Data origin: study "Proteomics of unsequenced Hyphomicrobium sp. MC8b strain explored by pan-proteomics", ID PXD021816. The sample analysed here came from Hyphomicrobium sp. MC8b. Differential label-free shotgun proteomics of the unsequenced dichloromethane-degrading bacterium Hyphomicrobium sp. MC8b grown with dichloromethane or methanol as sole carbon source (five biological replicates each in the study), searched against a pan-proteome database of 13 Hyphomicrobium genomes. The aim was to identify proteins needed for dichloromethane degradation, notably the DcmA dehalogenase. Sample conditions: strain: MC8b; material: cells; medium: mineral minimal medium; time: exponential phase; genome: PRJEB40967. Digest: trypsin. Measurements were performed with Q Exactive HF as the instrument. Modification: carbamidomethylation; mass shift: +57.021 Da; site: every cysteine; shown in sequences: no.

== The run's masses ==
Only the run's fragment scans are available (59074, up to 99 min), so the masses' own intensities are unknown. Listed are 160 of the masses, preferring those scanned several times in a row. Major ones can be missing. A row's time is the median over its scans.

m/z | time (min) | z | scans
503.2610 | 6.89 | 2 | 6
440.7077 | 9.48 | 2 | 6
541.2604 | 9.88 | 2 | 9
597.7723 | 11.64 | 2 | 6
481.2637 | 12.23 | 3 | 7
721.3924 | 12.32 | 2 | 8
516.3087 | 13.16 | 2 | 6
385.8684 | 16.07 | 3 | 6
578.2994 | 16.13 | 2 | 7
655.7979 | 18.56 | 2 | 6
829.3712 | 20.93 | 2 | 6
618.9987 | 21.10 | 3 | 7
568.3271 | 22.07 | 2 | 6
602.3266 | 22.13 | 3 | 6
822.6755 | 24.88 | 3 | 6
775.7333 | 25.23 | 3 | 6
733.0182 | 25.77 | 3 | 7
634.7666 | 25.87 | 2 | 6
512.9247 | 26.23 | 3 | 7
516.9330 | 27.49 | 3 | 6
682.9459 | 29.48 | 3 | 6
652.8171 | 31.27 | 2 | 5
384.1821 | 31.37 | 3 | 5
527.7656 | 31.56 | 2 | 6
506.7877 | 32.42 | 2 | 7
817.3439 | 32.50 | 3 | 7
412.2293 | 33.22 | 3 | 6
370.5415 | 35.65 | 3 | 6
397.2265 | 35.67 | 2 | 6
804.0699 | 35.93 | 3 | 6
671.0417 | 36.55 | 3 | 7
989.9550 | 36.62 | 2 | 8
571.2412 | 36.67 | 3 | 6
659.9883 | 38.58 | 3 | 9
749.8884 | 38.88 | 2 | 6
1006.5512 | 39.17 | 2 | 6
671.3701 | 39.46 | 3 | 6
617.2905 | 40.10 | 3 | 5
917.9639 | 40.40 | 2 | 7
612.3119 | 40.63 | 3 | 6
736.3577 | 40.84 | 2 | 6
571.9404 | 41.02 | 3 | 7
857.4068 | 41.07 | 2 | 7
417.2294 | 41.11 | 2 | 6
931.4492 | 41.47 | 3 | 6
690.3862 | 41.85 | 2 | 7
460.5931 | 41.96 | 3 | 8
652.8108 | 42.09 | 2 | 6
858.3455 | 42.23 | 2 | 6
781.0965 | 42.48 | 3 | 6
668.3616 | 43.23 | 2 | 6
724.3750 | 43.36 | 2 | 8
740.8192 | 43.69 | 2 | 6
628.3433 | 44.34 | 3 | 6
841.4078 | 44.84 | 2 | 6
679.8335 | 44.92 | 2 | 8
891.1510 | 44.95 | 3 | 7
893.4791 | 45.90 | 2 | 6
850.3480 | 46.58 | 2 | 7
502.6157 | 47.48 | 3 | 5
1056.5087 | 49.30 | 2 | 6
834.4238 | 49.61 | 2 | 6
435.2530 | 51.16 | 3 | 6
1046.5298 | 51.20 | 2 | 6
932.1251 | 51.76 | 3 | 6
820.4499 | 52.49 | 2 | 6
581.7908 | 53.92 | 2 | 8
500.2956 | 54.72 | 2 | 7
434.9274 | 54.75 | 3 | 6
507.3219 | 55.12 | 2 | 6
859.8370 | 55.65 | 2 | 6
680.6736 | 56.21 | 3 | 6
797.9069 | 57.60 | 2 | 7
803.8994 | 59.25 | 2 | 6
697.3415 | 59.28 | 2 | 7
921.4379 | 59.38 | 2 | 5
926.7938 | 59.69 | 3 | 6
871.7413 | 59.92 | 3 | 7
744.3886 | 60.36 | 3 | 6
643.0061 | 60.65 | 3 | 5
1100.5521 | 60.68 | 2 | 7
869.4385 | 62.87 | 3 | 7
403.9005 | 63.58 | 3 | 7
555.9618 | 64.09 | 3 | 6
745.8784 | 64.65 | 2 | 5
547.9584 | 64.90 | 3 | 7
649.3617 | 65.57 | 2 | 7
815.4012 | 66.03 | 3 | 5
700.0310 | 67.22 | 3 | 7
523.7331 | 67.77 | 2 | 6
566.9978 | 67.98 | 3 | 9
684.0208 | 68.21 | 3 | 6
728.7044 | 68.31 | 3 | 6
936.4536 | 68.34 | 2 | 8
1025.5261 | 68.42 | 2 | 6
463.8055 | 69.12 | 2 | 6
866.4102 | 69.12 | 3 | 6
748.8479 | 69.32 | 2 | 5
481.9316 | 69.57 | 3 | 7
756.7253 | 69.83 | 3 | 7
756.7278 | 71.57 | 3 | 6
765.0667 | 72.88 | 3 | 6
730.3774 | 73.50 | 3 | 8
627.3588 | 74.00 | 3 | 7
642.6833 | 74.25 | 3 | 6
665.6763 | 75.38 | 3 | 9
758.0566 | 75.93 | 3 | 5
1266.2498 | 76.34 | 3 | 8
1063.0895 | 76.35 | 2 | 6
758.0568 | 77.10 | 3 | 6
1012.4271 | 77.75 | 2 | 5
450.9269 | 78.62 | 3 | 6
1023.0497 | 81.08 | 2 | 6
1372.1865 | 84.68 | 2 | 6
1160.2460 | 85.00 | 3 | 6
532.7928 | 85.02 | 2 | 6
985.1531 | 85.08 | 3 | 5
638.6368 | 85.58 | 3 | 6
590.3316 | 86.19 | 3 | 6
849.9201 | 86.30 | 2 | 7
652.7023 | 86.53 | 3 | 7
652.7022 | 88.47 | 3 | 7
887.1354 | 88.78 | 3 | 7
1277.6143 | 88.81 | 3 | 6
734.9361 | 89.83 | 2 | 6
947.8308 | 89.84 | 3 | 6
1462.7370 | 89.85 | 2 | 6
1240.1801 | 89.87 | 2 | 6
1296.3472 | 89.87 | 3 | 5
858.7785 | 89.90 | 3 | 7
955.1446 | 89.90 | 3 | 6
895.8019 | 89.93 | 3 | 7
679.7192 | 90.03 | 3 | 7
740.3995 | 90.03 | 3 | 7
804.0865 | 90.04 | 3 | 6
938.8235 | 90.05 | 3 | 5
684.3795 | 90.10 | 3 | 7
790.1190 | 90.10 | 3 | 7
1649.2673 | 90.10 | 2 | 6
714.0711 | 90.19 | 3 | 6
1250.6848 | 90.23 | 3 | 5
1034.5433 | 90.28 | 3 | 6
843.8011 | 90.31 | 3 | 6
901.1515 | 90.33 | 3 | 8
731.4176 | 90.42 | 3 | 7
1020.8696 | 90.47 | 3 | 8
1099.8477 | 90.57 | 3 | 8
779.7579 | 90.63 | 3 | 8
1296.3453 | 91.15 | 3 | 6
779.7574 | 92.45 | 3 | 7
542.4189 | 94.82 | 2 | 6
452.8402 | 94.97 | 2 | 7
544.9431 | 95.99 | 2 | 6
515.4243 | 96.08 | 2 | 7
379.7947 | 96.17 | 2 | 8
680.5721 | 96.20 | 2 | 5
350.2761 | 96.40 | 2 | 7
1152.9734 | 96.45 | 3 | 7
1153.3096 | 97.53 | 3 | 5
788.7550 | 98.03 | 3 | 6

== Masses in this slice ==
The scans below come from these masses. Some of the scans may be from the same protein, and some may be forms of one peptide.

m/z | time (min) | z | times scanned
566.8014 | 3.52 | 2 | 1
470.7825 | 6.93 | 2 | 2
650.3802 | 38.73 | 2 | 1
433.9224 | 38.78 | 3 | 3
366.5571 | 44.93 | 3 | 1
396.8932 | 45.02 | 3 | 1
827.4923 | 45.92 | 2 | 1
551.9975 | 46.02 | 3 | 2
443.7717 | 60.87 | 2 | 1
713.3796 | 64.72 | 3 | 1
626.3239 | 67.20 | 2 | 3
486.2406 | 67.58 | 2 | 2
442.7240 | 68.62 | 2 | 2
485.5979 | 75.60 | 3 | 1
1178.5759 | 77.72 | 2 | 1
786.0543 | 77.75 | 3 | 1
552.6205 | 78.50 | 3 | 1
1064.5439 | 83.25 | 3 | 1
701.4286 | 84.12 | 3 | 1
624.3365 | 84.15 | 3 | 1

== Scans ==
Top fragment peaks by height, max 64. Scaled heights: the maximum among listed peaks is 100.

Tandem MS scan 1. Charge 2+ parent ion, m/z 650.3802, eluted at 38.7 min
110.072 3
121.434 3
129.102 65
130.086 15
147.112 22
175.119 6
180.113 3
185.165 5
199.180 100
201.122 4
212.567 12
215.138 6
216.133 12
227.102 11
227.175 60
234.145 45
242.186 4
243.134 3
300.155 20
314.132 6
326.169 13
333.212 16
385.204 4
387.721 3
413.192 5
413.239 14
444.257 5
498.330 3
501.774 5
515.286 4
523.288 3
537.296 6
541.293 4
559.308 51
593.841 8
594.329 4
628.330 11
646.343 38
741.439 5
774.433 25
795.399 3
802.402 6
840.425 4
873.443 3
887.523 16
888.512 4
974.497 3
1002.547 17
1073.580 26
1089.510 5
Ranking: {"LLADLKSPEVSK": "confident"}
From: 2OG-Fe(II) oxygenase superfamily protein (SAMN04488557_3222, A0A1I7NSG9, Hyphomicrobium facile)
Fragment matches:
147.112	y1 +K
234.145	y2 +S
333.212	y3 +V
559.308	y5 +PE
646.343	y6 +S
774.433	y7 +K
387.721	y7(2+)
887.523	y8 +L
444.257	y8(2+)
1002.547	y9 +D
501.774	y9(2+)
1073.580	y10 +A
537.296	y10(2+)
593.841	y11(2+) +L
227.175	b2 +LL
413.239	b4 +AD
741.439	b7 +LKS
129.102	y1-18
130.086	y1-17
216.133	y2-18
541.293	y5-18
628.330	y6-18
199.180	a2
227.102	PE internal
242.186	LK internal
300.155	LAD internal
314.132	SPE internal
326.169	PEV internal

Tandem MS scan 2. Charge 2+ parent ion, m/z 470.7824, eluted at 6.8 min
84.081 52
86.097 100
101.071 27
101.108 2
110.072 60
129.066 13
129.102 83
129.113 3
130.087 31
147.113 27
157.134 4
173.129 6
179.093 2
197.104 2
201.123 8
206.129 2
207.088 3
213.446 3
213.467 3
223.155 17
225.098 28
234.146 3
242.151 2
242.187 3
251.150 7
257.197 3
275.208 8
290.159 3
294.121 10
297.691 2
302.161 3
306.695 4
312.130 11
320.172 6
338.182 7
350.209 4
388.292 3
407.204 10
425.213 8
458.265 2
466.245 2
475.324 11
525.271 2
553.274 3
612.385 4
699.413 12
Ranking: {"GALSHSLKK": "confident"}
From: a variant or close relative of 2OG-Fe(II) oxygenase superfamily protein (SAMN04488557_3222, A0A1I7NSG9, Hyphomicrobium facile)
Fragment matches:
147.113	y1 +K
275.208	y2 +K
388.292	y3 +L
475.324	y4 +S
612.385	y5 +H
306.695	y5(2+)
699.413	y6 +S
350.209	y6(2+)
129.066	b2 +GA
242.151	b3 +L
466.245	b5 +SH
553.274	b6 +S
129.102	y1-18
130.087	y1-17
257.197	y2-18
297.691	y5-18(2+)
101.071	a2
173.129	LS-28 internal
197.104	SH-28 internal
201.123	LS internal
207.088	SH-18 internal
225.098	SH internal
242.187	LK internal
294.121	SHS-18 internal
312.130	SHS internal
320.172	LSH-18 internal
338.182	LSH internal
425.213	LSHS internal
84.081	K-17 immonium
86.097	L/I immonium
101.108	K immonium
110.072	H immonium

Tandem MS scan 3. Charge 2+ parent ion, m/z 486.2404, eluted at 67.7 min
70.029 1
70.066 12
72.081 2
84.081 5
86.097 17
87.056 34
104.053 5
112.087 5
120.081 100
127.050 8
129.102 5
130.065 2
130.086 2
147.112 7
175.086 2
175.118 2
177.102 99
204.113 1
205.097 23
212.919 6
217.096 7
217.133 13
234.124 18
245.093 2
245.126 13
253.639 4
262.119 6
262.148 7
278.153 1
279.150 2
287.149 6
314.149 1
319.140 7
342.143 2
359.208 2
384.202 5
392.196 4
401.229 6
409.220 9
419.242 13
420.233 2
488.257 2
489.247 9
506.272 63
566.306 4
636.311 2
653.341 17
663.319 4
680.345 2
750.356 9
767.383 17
Ranking: {"GFNFPFRS": "confident"}
From: Large ribosomal subunit protein uL5 (rplE, A0A1I7NCW1, Hyphomicrobium facile)
Fragment matches:
262.148	y2 +RS
409.220	y3 +F
506.272	y4 +P
253.639	y4(2+)
653.341	y5 +F
767.383	y6 +N
205.097	b2 +GF
319.140	b3 +N
245.126	y2-17
392.196	y3-17
488.257	y4-18
489.247	y4-17
636.311	y5-17
750.356	y6-17
177.102	a2
234.124	FN-28 internal
262.119	FN internal
401.229	PFR internal
70.066	P immonium
87.056	N immonium
112.087	R-17 immonium
120.081	F immonium

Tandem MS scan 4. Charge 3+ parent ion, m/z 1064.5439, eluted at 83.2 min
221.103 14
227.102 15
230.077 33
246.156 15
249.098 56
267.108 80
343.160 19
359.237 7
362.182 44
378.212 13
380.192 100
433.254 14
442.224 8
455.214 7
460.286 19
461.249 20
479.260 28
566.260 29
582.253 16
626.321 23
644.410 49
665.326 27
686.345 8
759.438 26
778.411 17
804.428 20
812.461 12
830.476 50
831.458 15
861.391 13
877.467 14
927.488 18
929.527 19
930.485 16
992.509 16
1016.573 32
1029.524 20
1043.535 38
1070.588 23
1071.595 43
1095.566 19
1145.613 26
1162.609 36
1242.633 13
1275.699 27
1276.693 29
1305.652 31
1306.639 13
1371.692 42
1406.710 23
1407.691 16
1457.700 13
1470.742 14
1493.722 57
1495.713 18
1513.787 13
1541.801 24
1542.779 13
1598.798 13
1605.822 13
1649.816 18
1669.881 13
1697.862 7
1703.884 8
Ranking: {"EHLVFPEIDYDKVDN(deam)VLGLDVIVCTSAK with an M+2 precursor": "fairly confident"}
From: Large ribosomal subunit protein uL5 (rplE, A0A1I7NCW1, Hyphomicrobium facile)
Fragment matches:
566.260	y5
665.326	y6 +V
778.411	y7 +I
992.509	y9 +DV
1162.609	y11 +GL
1275.699	y12 +L
1703.884	y16
267.108	b2 +EH
380.192	b3 +L
479.260	b4 +V
626.321	b5 +F
249.098	b2-18
362.182	b3-18
461.249	b4-18
455.214	PEID internal
1276.693	y12+i

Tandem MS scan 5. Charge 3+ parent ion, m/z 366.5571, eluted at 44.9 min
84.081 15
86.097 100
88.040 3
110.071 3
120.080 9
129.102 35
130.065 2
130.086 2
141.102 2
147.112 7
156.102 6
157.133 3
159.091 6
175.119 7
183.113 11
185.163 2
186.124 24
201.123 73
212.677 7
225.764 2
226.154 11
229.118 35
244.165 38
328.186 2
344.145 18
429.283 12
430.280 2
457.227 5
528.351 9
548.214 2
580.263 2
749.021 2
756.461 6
Ranking: {"LDIDLVGKPK": "confident"}
From: 2OG-Fe(II) oxygenase superfamily protein (SAMN04488557_3222, A0A1I7NSG9, Hyphomicrobium facile)
Fragment matches:
147.112	y1 +K
244.165	y2 +P
429.283	y4 +GK
528.351	y5 +V
756.461	y7 +DL
229.118	b2 +LD
457.227	b4 +ID
129.102	y1-18
130.086	y1-17
226.154	y2-18
201.123	a2
186.124	GK internal
328.186	DLV internal
344.145	DID internal
84.081	K-17 immonium
86.097	L/I immonium
88.040	D immonium

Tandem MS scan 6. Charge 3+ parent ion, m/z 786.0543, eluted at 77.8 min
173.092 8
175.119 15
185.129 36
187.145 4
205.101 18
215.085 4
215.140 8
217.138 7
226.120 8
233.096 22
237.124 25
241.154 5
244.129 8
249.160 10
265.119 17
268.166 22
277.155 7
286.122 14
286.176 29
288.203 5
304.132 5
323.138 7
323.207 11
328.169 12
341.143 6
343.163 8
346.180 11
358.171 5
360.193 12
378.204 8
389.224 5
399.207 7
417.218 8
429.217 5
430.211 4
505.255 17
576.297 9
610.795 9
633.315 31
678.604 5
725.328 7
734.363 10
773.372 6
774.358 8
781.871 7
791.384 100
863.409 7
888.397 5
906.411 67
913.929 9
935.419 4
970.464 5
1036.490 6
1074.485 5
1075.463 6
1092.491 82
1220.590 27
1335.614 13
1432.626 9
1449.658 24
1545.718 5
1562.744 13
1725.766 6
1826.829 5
Ranking: {"IATMLTYLNDKWDGTGAGCLR": "confident"}
From: 2OG-Fe(II) oxygenase superfamily protein (SAMN04488557_3222, A0A1I7NSG9, Hyphomicrobium facile)
Fragment matches:
175.119	y1 +R
288.203	y2 +L
505.255	y4 +GC
576.297	y5 +A
633.315	y6 +G
734.363	y7 +T
791.384	y8 +G
906.411	y9 +D
1092.491	y10 +W
1220.590	y11 +K
610.795	y11(2+)
1335.614	y12 +D
1449.658	y13 +N
725.328	y13(2+)
1562.744	y14 +L
781.871	y14(2+)
863.409	y15(2+) +Y
913.929	y16(2+) +T
970.464	y17(2+) +L
185.129	b2 +IA
286.176	b3 +T
417.218	b4 +M
773.372	y8-18
774.358	y8-17
888.397	y9-18
1074.485	y10-18
1075.463	y10-17
1432.626	y13-17
1545.718	y14-17
268.166	b3-18
399.207	b4-18
389.224	a4
173.092	AT internal
187.145	LT-28 internal
205.101	TM-28 internal
215.085	TM-18 internal
215.140	LT internal
233.096	TM internal
237.124	TY-28 internal
244.129	DK internal
249.160	YL-28 internal
265.119	TY internal
277.155	YL internal
286.122	ATM-18 internal
304.132	ATM internal
328.169	TML-18 internal
343.163	LND internal
346.180	TML internal
358.171	NDK internal
360.193	LTY-18 internal
378.204	LTY internal
430.211	DKW internal

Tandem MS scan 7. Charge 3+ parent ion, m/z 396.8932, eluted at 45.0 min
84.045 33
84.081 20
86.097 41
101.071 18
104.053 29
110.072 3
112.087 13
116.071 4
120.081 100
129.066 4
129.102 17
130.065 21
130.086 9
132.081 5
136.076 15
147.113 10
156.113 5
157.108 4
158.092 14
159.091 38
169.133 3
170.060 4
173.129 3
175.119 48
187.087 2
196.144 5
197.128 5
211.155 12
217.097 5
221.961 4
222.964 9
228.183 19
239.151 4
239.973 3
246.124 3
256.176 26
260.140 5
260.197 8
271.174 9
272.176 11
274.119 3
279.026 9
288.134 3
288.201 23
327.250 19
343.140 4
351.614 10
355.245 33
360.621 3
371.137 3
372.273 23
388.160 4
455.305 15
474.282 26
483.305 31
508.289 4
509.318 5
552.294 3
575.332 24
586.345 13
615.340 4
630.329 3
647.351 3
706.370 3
Ranking: {"RVVQMTWLR": "confident"}
From: 2OG-Fe(II) oxygenase superfamily protein (SAMN04488557_3222, A0A1I7NSG9, Hyphomicrobium facile)
Fragment matches:
175.119	y1 +R
288.201	y2 +L
474.282	y3 +W
575.332	y4 +T
706.370	y5 +M
256.176	b2 +RV
355.245	b3 +V
483.305	b4 +Q
157.108	y1-18
158.092	y1-17
271.174	y2-17
239.151	b2-17
120.081	b2-17(2+)
228.183	a2
327.250	a3
455.305	a4
260.140	TW-28 internal
288.134	TW internal
84.045	Q-17 immonium
86.097	L/I immonium
101.071	Q immonium
104.053	M immonium
112.087	R-17 immonium
159.091	W immonium

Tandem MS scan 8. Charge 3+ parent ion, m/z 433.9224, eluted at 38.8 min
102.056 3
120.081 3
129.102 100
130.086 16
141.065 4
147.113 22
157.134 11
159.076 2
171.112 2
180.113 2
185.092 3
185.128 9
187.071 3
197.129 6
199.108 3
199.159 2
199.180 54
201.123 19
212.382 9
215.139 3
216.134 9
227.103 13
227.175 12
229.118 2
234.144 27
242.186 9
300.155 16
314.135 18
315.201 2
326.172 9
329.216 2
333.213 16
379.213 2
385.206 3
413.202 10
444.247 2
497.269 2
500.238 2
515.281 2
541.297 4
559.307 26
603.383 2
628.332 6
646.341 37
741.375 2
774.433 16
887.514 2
The same neutral mass as scan 1, in a different charge state and at about the same time. Recurring here: that scan's b2, y1, y2, y3, y5, y6, y7 and y8.
Ranking: {"LLADLKSPEVSK": "confident"}
From: 2OG-Fe(II) oxygenase superfamily protein (SAMN04488557_3222, A0A1I7NSG9, Hyphomicrobium facile)
Fragment matches:
147.113	y1 +K
234.144	y2 +S
333.213	y3 +V
559.307	y5 +PE
646.341	y6 +S
774.433	y7 +K
887.514	y8 +L
227.175	b2 +LL
129.102	y1-18
130.086	y1-17
216.134	y2-18
315.201	y3-18
444.247	y4-18
541.297	y5-18
628.332	y6-18
199.180	a2
157.134	LA-28 internal
159.076	AD-28 internal
185.092	SP internal
185.128	LA internal
187.071	AD internal
199.108	PE-28 internal
201.123	DL-28 internal
227.103	PE internal
229.118	DL internal
242.186	LK internal
300.155	LAD internal
314.135	SPE internal
326.172	PEV internal
329.216	LKS internal
413.202	SPEV internal
102.056	E immonium

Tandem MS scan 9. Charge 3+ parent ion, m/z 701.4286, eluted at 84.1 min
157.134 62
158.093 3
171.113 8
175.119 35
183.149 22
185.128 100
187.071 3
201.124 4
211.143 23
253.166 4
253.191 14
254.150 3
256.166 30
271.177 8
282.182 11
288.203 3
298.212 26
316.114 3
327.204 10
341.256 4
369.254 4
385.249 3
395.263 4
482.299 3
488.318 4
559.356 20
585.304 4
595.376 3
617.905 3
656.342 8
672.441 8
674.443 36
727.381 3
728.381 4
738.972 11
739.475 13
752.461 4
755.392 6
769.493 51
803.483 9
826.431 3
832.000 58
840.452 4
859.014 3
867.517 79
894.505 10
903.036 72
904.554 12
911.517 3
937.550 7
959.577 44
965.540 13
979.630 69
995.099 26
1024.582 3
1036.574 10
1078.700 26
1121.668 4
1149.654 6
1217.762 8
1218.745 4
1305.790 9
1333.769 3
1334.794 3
Ranking: unassigned

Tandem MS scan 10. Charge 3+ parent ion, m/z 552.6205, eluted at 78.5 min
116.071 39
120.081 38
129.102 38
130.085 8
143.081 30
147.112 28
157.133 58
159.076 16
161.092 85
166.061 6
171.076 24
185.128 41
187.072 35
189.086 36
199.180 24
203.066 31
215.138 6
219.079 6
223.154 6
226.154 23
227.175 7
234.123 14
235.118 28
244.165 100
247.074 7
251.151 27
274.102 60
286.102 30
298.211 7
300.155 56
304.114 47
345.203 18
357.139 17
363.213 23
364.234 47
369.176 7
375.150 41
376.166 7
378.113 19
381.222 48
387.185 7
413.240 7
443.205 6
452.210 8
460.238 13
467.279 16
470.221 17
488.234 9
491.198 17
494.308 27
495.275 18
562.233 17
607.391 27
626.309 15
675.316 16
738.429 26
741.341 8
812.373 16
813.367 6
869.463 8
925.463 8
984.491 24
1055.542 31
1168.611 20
Ranking: {"TSDALLADMMLLHPK": "confident"}
From: Dihydrofolate synthase/folylpolyglutamate synthase (SAMN04488557_0393, A0A1I7MV21, Hyphomicrobium facile)
Fragment matches:
147.112	y1 +K
244.165	y2 +P
381.222	y3 +H
494.308	y4 +L
607.391	y5 +L
738.429	y6 +M
869.463	y7 +M
984.491	y8 +D
1055.542	y9 +A
1168.611	y10 +L
189.086	b2 +TS
304.114	b3 +D
375.150	b4 +A
488.234	b5 +L
129.102	y1-18
130.085	y1-17
226.154	y2-18
363.213	y3-18
171.076	b2-18
286.102	b3-18
357.139	b4-18
470.221	b5-18
161.092	a2
460.238	a5
157.133	AL-28 internal
159.076	DA-28 internal
185.128	AL internal
187.072	DA internal
199.180	LL-28 internal
203.066	SD internal
219.079	DM-28 internal
223.154	LH-28 internal
227.175	LL internal
235.118	HP internal
247.074	DM internal
251.151	LH internal
274.102	SDA internal
298.211	ALL internal
300.155	DAL internal
364.234	LLH internal
378.113	DMM internal
387.185	SDAL internal
413.240	DALL internal
491.198	DMML internal
495.275	MLLH internal

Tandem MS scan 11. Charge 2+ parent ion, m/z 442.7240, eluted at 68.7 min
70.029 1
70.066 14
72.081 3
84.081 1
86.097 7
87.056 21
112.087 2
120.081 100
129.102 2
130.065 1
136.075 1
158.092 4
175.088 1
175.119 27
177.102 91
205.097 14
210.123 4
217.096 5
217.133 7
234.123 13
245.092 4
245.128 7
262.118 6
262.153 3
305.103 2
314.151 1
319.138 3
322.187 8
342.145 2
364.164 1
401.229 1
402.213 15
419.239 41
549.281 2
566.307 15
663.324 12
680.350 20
Compared with scan 3, this peptide measures about 87.03 Da lighter. Shared peaks include scan 3's b2 and b3. Shifted by that mass: that scan's y2 to 175.119 (y1 here), y3 to 322.187 (y2 here), y4 to 419.239 (y3 here), y5 to 566.307 (y4 here), y6 to 680.350 (y5 here).
Ranking: {"GFNFPFR": "confident"}
From: Large ribosomal subunit protein uL5 (rplE, A0A1I7NCW1, Hyphomicrobium facile)
Fragment matches:
175.119	y1 +R
322.187	y2 +F
419.239	y3 +P
566.307	y4 +F
680.350	y5 +N
205.097	b2 +GF
319.138	b3 +N
158.092	y1-17
401.229	y3-18
402.213	y3-17
549.281	y4-17
663.324	y5-17
177.102	a2
217.133	FP-28 internal
234.123	FN-28 internal
245.128	FP internal
262.118	FN internal
70.066	P immonium
87.056	N immonium
112.087	R-17 immonium
120.081	F immonium

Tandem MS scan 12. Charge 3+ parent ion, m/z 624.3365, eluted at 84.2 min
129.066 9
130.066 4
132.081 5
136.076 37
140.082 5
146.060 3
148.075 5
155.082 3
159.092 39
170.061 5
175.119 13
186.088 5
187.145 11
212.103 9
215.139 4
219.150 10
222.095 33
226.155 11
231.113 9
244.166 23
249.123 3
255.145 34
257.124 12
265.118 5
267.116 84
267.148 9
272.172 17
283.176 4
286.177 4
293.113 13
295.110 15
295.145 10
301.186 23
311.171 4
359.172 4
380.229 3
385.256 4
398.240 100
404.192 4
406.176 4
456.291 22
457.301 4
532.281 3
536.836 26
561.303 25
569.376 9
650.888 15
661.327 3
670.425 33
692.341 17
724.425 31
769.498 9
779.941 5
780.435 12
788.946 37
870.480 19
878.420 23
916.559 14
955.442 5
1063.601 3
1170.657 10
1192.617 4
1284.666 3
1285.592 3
Ranking: {"MYEFLDRFVTIALPR": "confident"}
From: Large ribosomal subunit protein uL5 (rplE, A0A1I7NCW1, Hyphomicrobium facile)
Fragment matches:
175.119	y1 +R
272.172	y2 +P
385.256	y3 +L
456.291	y4 +A
569.376	y5 +I
670.425	y6 +T
769.498	y7 +V
916.559	y8 +F
536.836	y9(2+) +R
650.888	y11(2+) +LD
724.425	y12(2+) +F
788.946	y13(2+) +E
870.480	y14(2+) +Y
295.110	b2 +MY
955.442	b7
255.145	y2-17
1170.657	y10-17
779.941	y13-18(2+)
780.435	y13-17(2+)
1285.592	b10-17
267.116	a2
187.145	TI-28 internal
215.139	TI internal
265.118	YE-28 internal
286.177	TIA internal
293.113	YE internal
136.076	Y immonium

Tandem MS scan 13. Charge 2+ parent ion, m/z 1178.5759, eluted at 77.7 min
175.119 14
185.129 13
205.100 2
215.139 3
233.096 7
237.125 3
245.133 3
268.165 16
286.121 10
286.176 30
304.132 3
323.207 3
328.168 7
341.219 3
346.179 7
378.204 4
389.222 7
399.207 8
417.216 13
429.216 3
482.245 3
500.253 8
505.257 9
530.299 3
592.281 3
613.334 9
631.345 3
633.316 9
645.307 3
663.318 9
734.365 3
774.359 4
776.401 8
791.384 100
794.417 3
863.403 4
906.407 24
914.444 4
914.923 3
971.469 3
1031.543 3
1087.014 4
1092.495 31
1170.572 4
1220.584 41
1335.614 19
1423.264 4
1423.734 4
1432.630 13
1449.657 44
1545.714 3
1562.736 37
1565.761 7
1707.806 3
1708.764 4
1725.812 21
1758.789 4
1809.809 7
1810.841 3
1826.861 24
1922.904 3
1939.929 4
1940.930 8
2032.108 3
The same neutral mass as scan 6, at another charge and at about the same time. Recurring here: that scan's y8, y9, y10, y11, y12, y13, y14 and y15(2+).
Ranking: {"IATMLTYLNDKWDGTGAGCLR": "confident"}
From: 2OG-Fe(II) oxygenase superfamily protein (SAMN04488557_3222, A0A1I7NSG9, Hyphomicrobium facile)
Fragment matches:
175.119	y1 +R
505.257	y4 +GCL
633.316	y6 +GA
734.365	y7 +T
791.384	y8 +G
906.407	y9 +D
1092.495	y10 +W
1220.584	y11 +K
1335.614	y12 +D
1449.657	y13 +N
1562.736	y14 +L
1725.812	y15 +Y
863.403	y15(2+)
1826.861	y16 +T
1939.929	y17 +L
185.129	b2 +IA
286.176	b3 +T
417.216	b4 +M
530.299	b5 +L
631.345	b6 +T
794.417	b7 +Y
1565.761	b13
774.359	y8-17
1432.630	y13-17
1545.714	y14-17
1707.806	y15-18
1708.764	y15-17
1809.809	y16-17
1922.904	y17-17
268.165	b3-18
399.207	b4-18
613.334	b6-18
776.401	b7-18
389.222	a4
205.100	TM-28 internal
215.139	LT internal
233.096	TM internal
245.133	ML internal
286.121	ATM-18 internal
304.132	ATM internal
328.168	TML-18 internal
346.179	TML internal
378.204	LTY internal
1940.930	y17+i

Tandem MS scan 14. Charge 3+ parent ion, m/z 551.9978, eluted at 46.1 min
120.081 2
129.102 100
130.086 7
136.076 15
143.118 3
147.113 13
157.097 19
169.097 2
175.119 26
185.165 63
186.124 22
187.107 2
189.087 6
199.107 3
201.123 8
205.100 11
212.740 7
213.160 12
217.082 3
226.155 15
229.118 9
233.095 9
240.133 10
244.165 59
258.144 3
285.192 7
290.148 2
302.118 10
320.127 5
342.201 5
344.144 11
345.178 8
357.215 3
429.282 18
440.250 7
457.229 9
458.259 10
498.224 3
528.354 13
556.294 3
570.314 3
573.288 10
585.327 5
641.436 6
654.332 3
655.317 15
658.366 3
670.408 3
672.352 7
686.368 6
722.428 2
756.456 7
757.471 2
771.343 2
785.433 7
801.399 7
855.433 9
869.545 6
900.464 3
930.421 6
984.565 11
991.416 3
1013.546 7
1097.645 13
Compared with scan 5, the neutral mass is about 556.32 Da heavier. The peaks in common include that scan's y1, y2, y4, y5 and y7. Moved by the same mass: scan 5's b2 to 785.433 (b7 here), b4 to 1013.546 (b9 here).
Ranking: {"IVSEKLDIDLVGKPK": "confident"}
From: 2OG-Fe(II) oxygenase superfamily protein (SAMN04488557_3222, A0A1I7NSG9, Hyphomicrobium facile)
Fragment matches:
147.113	y1 +K
244.165	y2 +P
429.282	y4 +GK
528.354	y5 +V
641.436	y6 +L
756.456	y7 +D
869.545	y8 +I
984.565	y9 +D
1097.645	y10 +L
213.160	b2 +IV
670.408	b6
785.433	b7 +D
1013.546	b9 +ID
129.102	y1-18
130.086	y1-17
226.155	y2-18
185.165	a2
285.192	VGK internal
342.201	LDI internal
344.144	DID internal
345.178	SEK internal
357.215	KLD internal
457.229	LDID internal
458.259	SEKL internal

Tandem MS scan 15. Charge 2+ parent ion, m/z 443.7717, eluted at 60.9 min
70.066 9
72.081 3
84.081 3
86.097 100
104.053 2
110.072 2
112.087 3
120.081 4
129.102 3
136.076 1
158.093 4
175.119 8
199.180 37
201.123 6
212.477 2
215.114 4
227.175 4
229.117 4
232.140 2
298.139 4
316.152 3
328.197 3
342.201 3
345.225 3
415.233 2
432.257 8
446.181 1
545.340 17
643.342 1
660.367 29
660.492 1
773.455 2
Ranking: {"LIDLSLGR": "confident"}
From: Dihydrofolate synthase/folylpolyglutamate synthase (SAMN04488557_0393, A0A1I7MV21, Hyphomicrobium facile)
Fragment matches:
175.119	y1 +R
232.140	y2 +G
345.225	y3 +L
432.257	y4 +S
545.340	y5 +L
660.367	y6 +D
773.455	y7 +I
227.175	b2 +LI
342.201	b3 +D
158.093	y1-17
215.114	y2-17
328.197	y3-17
415.233	y4-17
643.342	y6-17
199.180	a2
201.123	LS internal
229.117	ID internal
298.139	DLS-18 internal
316.152	DLS internal
86.097	L/I immonium
112.087	R-17 immonium

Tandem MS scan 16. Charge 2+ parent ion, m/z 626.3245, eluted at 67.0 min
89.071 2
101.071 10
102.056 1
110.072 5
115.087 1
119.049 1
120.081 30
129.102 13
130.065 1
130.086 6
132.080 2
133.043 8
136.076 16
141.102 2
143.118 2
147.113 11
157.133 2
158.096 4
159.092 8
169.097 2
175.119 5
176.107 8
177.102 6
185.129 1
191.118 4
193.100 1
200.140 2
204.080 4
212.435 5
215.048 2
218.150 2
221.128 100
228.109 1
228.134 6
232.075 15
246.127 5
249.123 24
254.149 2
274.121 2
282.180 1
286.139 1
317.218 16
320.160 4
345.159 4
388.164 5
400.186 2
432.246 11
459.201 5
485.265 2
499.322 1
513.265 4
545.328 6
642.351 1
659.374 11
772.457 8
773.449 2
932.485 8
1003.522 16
Ranking: {"TFACINIDGLK": "confident"}
From: 2OG-Fe(II) oxygenase superfamily protein (SAMN04488557_3222, A0A1I7NSG9, Hyphomicrobium facile)
Fragment matches:
147.113	y1 +K
317.218	y3 +GL
432.246	y4 +D
545.328	y5 +I
659.374	y6 +N
772.457	y7 +I
932.485	y8 +C
1003.522	y9 +A
249.123	b2 +TF
320.160	b3 +A
129.102	y1-18
130.086	y1-17
642.351	y6-17
221.128	a2
200.140	IN-28 internal
204.080	AC-28 internal
228.134	IN internal
232.075	AC internal
246.127	CI-28 internal
274.121	CI internal
286.139	IDG internal
345.159	ACI internal
388.164	CIN internal
459.201	ACIN internal
120.081	F immonium
133.043	C(cam) immonium

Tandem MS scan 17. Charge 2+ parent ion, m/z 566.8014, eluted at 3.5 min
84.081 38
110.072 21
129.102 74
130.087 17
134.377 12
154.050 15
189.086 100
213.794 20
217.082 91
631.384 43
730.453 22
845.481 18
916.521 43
Ranking: {"SEADVARKEK": "fairly confident"}
From: 2OG-Fe(II) oxygenase superfamily protein (SAMN04488557_3222, A0A1I7NSG9, Hyphomicrobium facile)
Fragment matches:
631.384	y5
730.453	y6 +V
845.481	y7 +D
916.521	y8 +A
217.082	b2 +SE
129.102	y1-18
130.087	y1-17
189.086	a2
84.081	K-17 immonium

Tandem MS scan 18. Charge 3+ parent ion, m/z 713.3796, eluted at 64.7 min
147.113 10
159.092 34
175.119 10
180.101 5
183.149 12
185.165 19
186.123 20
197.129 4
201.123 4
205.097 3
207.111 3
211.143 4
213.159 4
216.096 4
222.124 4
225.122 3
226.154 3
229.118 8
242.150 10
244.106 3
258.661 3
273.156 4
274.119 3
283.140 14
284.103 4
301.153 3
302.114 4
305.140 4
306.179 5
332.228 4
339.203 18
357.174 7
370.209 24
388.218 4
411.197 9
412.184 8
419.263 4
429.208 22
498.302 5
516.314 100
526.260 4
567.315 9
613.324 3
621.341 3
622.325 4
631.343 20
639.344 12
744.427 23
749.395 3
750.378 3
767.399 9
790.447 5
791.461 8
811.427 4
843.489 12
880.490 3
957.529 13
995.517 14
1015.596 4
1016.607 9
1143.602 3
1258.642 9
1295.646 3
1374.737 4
Ranking: {"DGKQPIQIDWNVLDPSGKK": "confident"}
From: Lipoprotein (HYPDE_36138, N0B5R5, Hyphomicrobium denitrificans)
Fragment matches:
147.113	y1 +K
332.228	y3 +GK
419.263	y4 +S
516.314	y5 +P
258.661	y5(2+)
631.343	y6 +D
744.427	y7 +L
843.489	y8 +V
957.529	y9 +N
1143.602	y10 +W
1258.642	y11 +D
301.153	b3 +DGK
429.208	b4 +Q
526.260	b5 +P
639.344	b6 +I
767.399	b7 +Q
880.490	b8 +I
995.517	b9 +D
1295.646	b11 +WN
498.302	y5-18
613.324	y6-18
283.140	b3-18
411.197	b4-18
412.184	b4-17
621.341	b6-18
622.325	b6-17
749.395	b7-18
750.378	b7-17
273.156	a3
183.149	PI-28 internal
185.165	VL-28 internal
186.123	GK internal
201.123	ID-28 internal
211.143	PI internal
213.159	VL internal
229.118	ID internal
242.150	IQ internal
274.119	DW-28 internal
302.114	DW internal
339.203	QPI internal
357.174	QID internal
370.209	PSGK internal
567.315	PIQID internal
159.092	W immonium

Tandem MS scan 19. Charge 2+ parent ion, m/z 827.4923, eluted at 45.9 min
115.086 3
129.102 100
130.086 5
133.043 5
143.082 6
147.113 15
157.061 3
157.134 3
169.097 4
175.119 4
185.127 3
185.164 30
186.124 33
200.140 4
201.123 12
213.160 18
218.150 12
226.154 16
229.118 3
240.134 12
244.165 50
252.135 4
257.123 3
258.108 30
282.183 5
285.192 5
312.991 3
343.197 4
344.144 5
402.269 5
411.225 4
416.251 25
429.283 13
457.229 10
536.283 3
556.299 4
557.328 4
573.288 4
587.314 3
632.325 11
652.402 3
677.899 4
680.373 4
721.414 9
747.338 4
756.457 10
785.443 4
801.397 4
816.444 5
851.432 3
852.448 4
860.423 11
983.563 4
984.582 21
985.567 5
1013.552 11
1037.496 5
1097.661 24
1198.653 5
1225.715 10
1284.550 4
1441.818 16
Same neutral mass as scan 14, at another charge and at about the same time. Recurring here: scan 14's b7, b9, y1, y2, y4, y7, y9 and y10.
Ranking: {"IVSEKLDIDLVGKPK": "confident"}
From: 2OG-Fe(II) oxygenase superfamily protein (SAMN04488557_3222, A0A1I7NSG9, Hyphomicrobium facile)
Fragment matches:
147.113	y1 +K
244.165	y2 +P
429.283	y4 +GK
756.457	y7 +DLV
984.582	y9 +DI
1097.661	y10 +L
677.899	y12(2+) +EK
1441.818	y13 +S
721.414	y13(2+)
213.160	b2 +IV
557.328	b5 +SEK
785.443	b7 +LD
1013.552	b9 +ID
1225.715	b11 +LV
129.102	y1-18
130.086	y1-17
226.154	y2-18
282.183	b3-18
411.225	b4-18
652.402	b6-18
185.164	a2
285.192	VGK internal
344.144	DID internal
457.229	LDID internal

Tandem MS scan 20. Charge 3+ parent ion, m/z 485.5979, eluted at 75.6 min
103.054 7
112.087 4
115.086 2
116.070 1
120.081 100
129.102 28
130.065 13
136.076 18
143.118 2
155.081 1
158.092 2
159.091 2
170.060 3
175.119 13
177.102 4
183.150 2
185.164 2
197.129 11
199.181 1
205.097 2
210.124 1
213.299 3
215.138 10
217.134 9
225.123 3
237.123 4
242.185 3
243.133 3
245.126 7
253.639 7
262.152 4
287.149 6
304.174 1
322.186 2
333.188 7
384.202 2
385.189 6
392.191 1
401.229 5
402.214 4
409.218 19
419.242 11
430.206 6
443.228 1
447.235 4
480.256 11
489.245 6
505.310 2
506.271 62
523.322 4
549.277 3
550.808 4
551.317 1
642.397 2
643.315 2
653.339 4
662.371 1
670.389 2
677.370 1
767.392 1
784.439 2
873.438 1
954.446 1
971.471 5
Against scan 3, the neutral mass is about 483.31 Da heavier. Recurring here: that scan's y2, y3, y4, y4(2+) and y5.
Ranking: {"ELLKGFNFPFRS": "confident"}
From: Large ribosomal subunit protein uL5 (rplE, A0A1I7NCW1, Hyphomicrobium facile)
Fragment matches:
262.152	y2 +RS
409.218	y3 +F
506.271	y4 +P
253.639	y4(2+)
653.339	y5 +F
971.471	y8 +GFN
243.133	b2 +EL
245.126	y2-17
392.191	y3-17
489.245	y4-17
954.446	y8-17
225.123	b2-18
523.322	b5-18
670.389	b6-18
784.439	b7-18
215.138	a2
177.102	GF-28 internal
205.097	GF internal
242.185	LK internal
304.174	FR internal
401.229	PFR internal
447.235	KGFN internal
112.087	R-17 immonium
120.081	F immonium

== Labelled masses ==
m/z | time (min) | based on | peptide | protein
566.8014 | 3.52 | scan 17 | SEADVARKEK | 2OG-Fe(II) oxygenase superfamily protein (A0A1I7NSG9)
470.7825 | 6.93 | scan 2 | GALSHSLKK | a variant or close relative of 2OG-Fe(II) oxygenase superfamily protein (A0A1I7NSG9)
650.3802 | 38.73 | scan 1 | LLADLKSPEVSK | 2OG-Fe(II) oxygenase superfamily protein (A0A1I7NSG9)
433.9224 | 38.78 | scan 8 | LLADLKSPEVSK | 2OG-Fe(II) oxygenase superfamily protein (A0A1I7NSG9)
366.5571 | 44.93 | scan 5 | LDIDLVGKPK | 2OG-Fe(II) oxygenase superfamily protein (A0A1I7NSG9)
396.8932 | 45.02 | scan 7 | RVVQMTWLR | 2OG-Fe(II) oxygenase superfamily protein (A0A1I7NSG9)
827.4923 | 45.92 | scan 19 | IVSEKLDIDLVGKPK | 2OG-Fe(II) oxygenase superfamily protein (A0A1I7NSG9)
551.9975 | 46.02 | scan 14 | IVSEKLDIDLVGKPK | 2OG-Fe(II) oxygenase superfamily protein (A0A1I7NSG9)
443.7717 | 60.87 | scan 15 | LIDLSLGR | Dihydrofolate synthase/folylpolyglutamate synthase (A0A1I7MV21)
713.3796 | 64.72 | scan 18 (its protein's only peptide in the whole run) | DGKQPIQIDWNVLDPSGKK | Lipoprotein (N0B5R5) (rests on one peptide)
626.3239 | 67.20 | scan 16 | TFACINIDGLK | 2OG-Fe(II) oxygenase superfamily protein (A0A1I7NSG9)
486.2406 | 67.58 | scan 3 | GFNFPFRS | rplE
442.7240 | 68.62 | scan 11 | GFNFPFR | rplE
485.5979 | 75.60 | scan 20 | ELLKGFNFPFRS | rplE
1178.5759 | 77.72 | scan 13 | IATMLTYLNDKWDGTGAGCLR | 2OG-Fe(II) oxygenase superfamily protein (A0A1I7NSG9)
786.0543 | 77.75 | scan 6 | IATMLTYLNDKWDGTGAGCLR | 2OG-Fe(II) oxygenase superfamily protein (A0A1I7NSG9)
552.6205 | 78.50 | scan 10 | TSDALLADMMLLHPK | Dihydrofolate synthase/folylpolyglutamate synthase (A0A1I7MV21)
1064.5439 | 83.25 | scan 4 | EHLVFPEIDYDKVDN(deam)VLGLDVIVCTSAK with an M+2 precursor | rplE
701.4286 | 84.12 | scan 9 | no label | -
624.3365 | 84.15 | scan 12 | MYEFLDRFVTIALPR | rplE

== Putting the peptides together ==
- Scans 1, 2, 5, 6, 7, 8, 13, 14, 16, 17 and 19: 8 peptides of 2OG-Fe(II) oxygenase superfamily protein (SAMN04488557_3222, A0A1I7NSG9, Hyphomicrobium facile) or of its close relatives.
- Scans 3, 4, 11, 12 and 20: 5 peptides of Large ribosomal subunit protein uL5 (rplE, A0A1I7NCW1, Hyphomicrobium facile). These scans cover residues 144-158, 182-209 and 216-227 of its 227 residues.
- Scans 10 and 15: 2 peptides of Dihydrofolate synthase/folylpolyglutamate synthase (SAMN04488557_0393, A0A1I7MV21, Hyphomicrobium facile). These scans cover residues 9-31 of its 449 residues.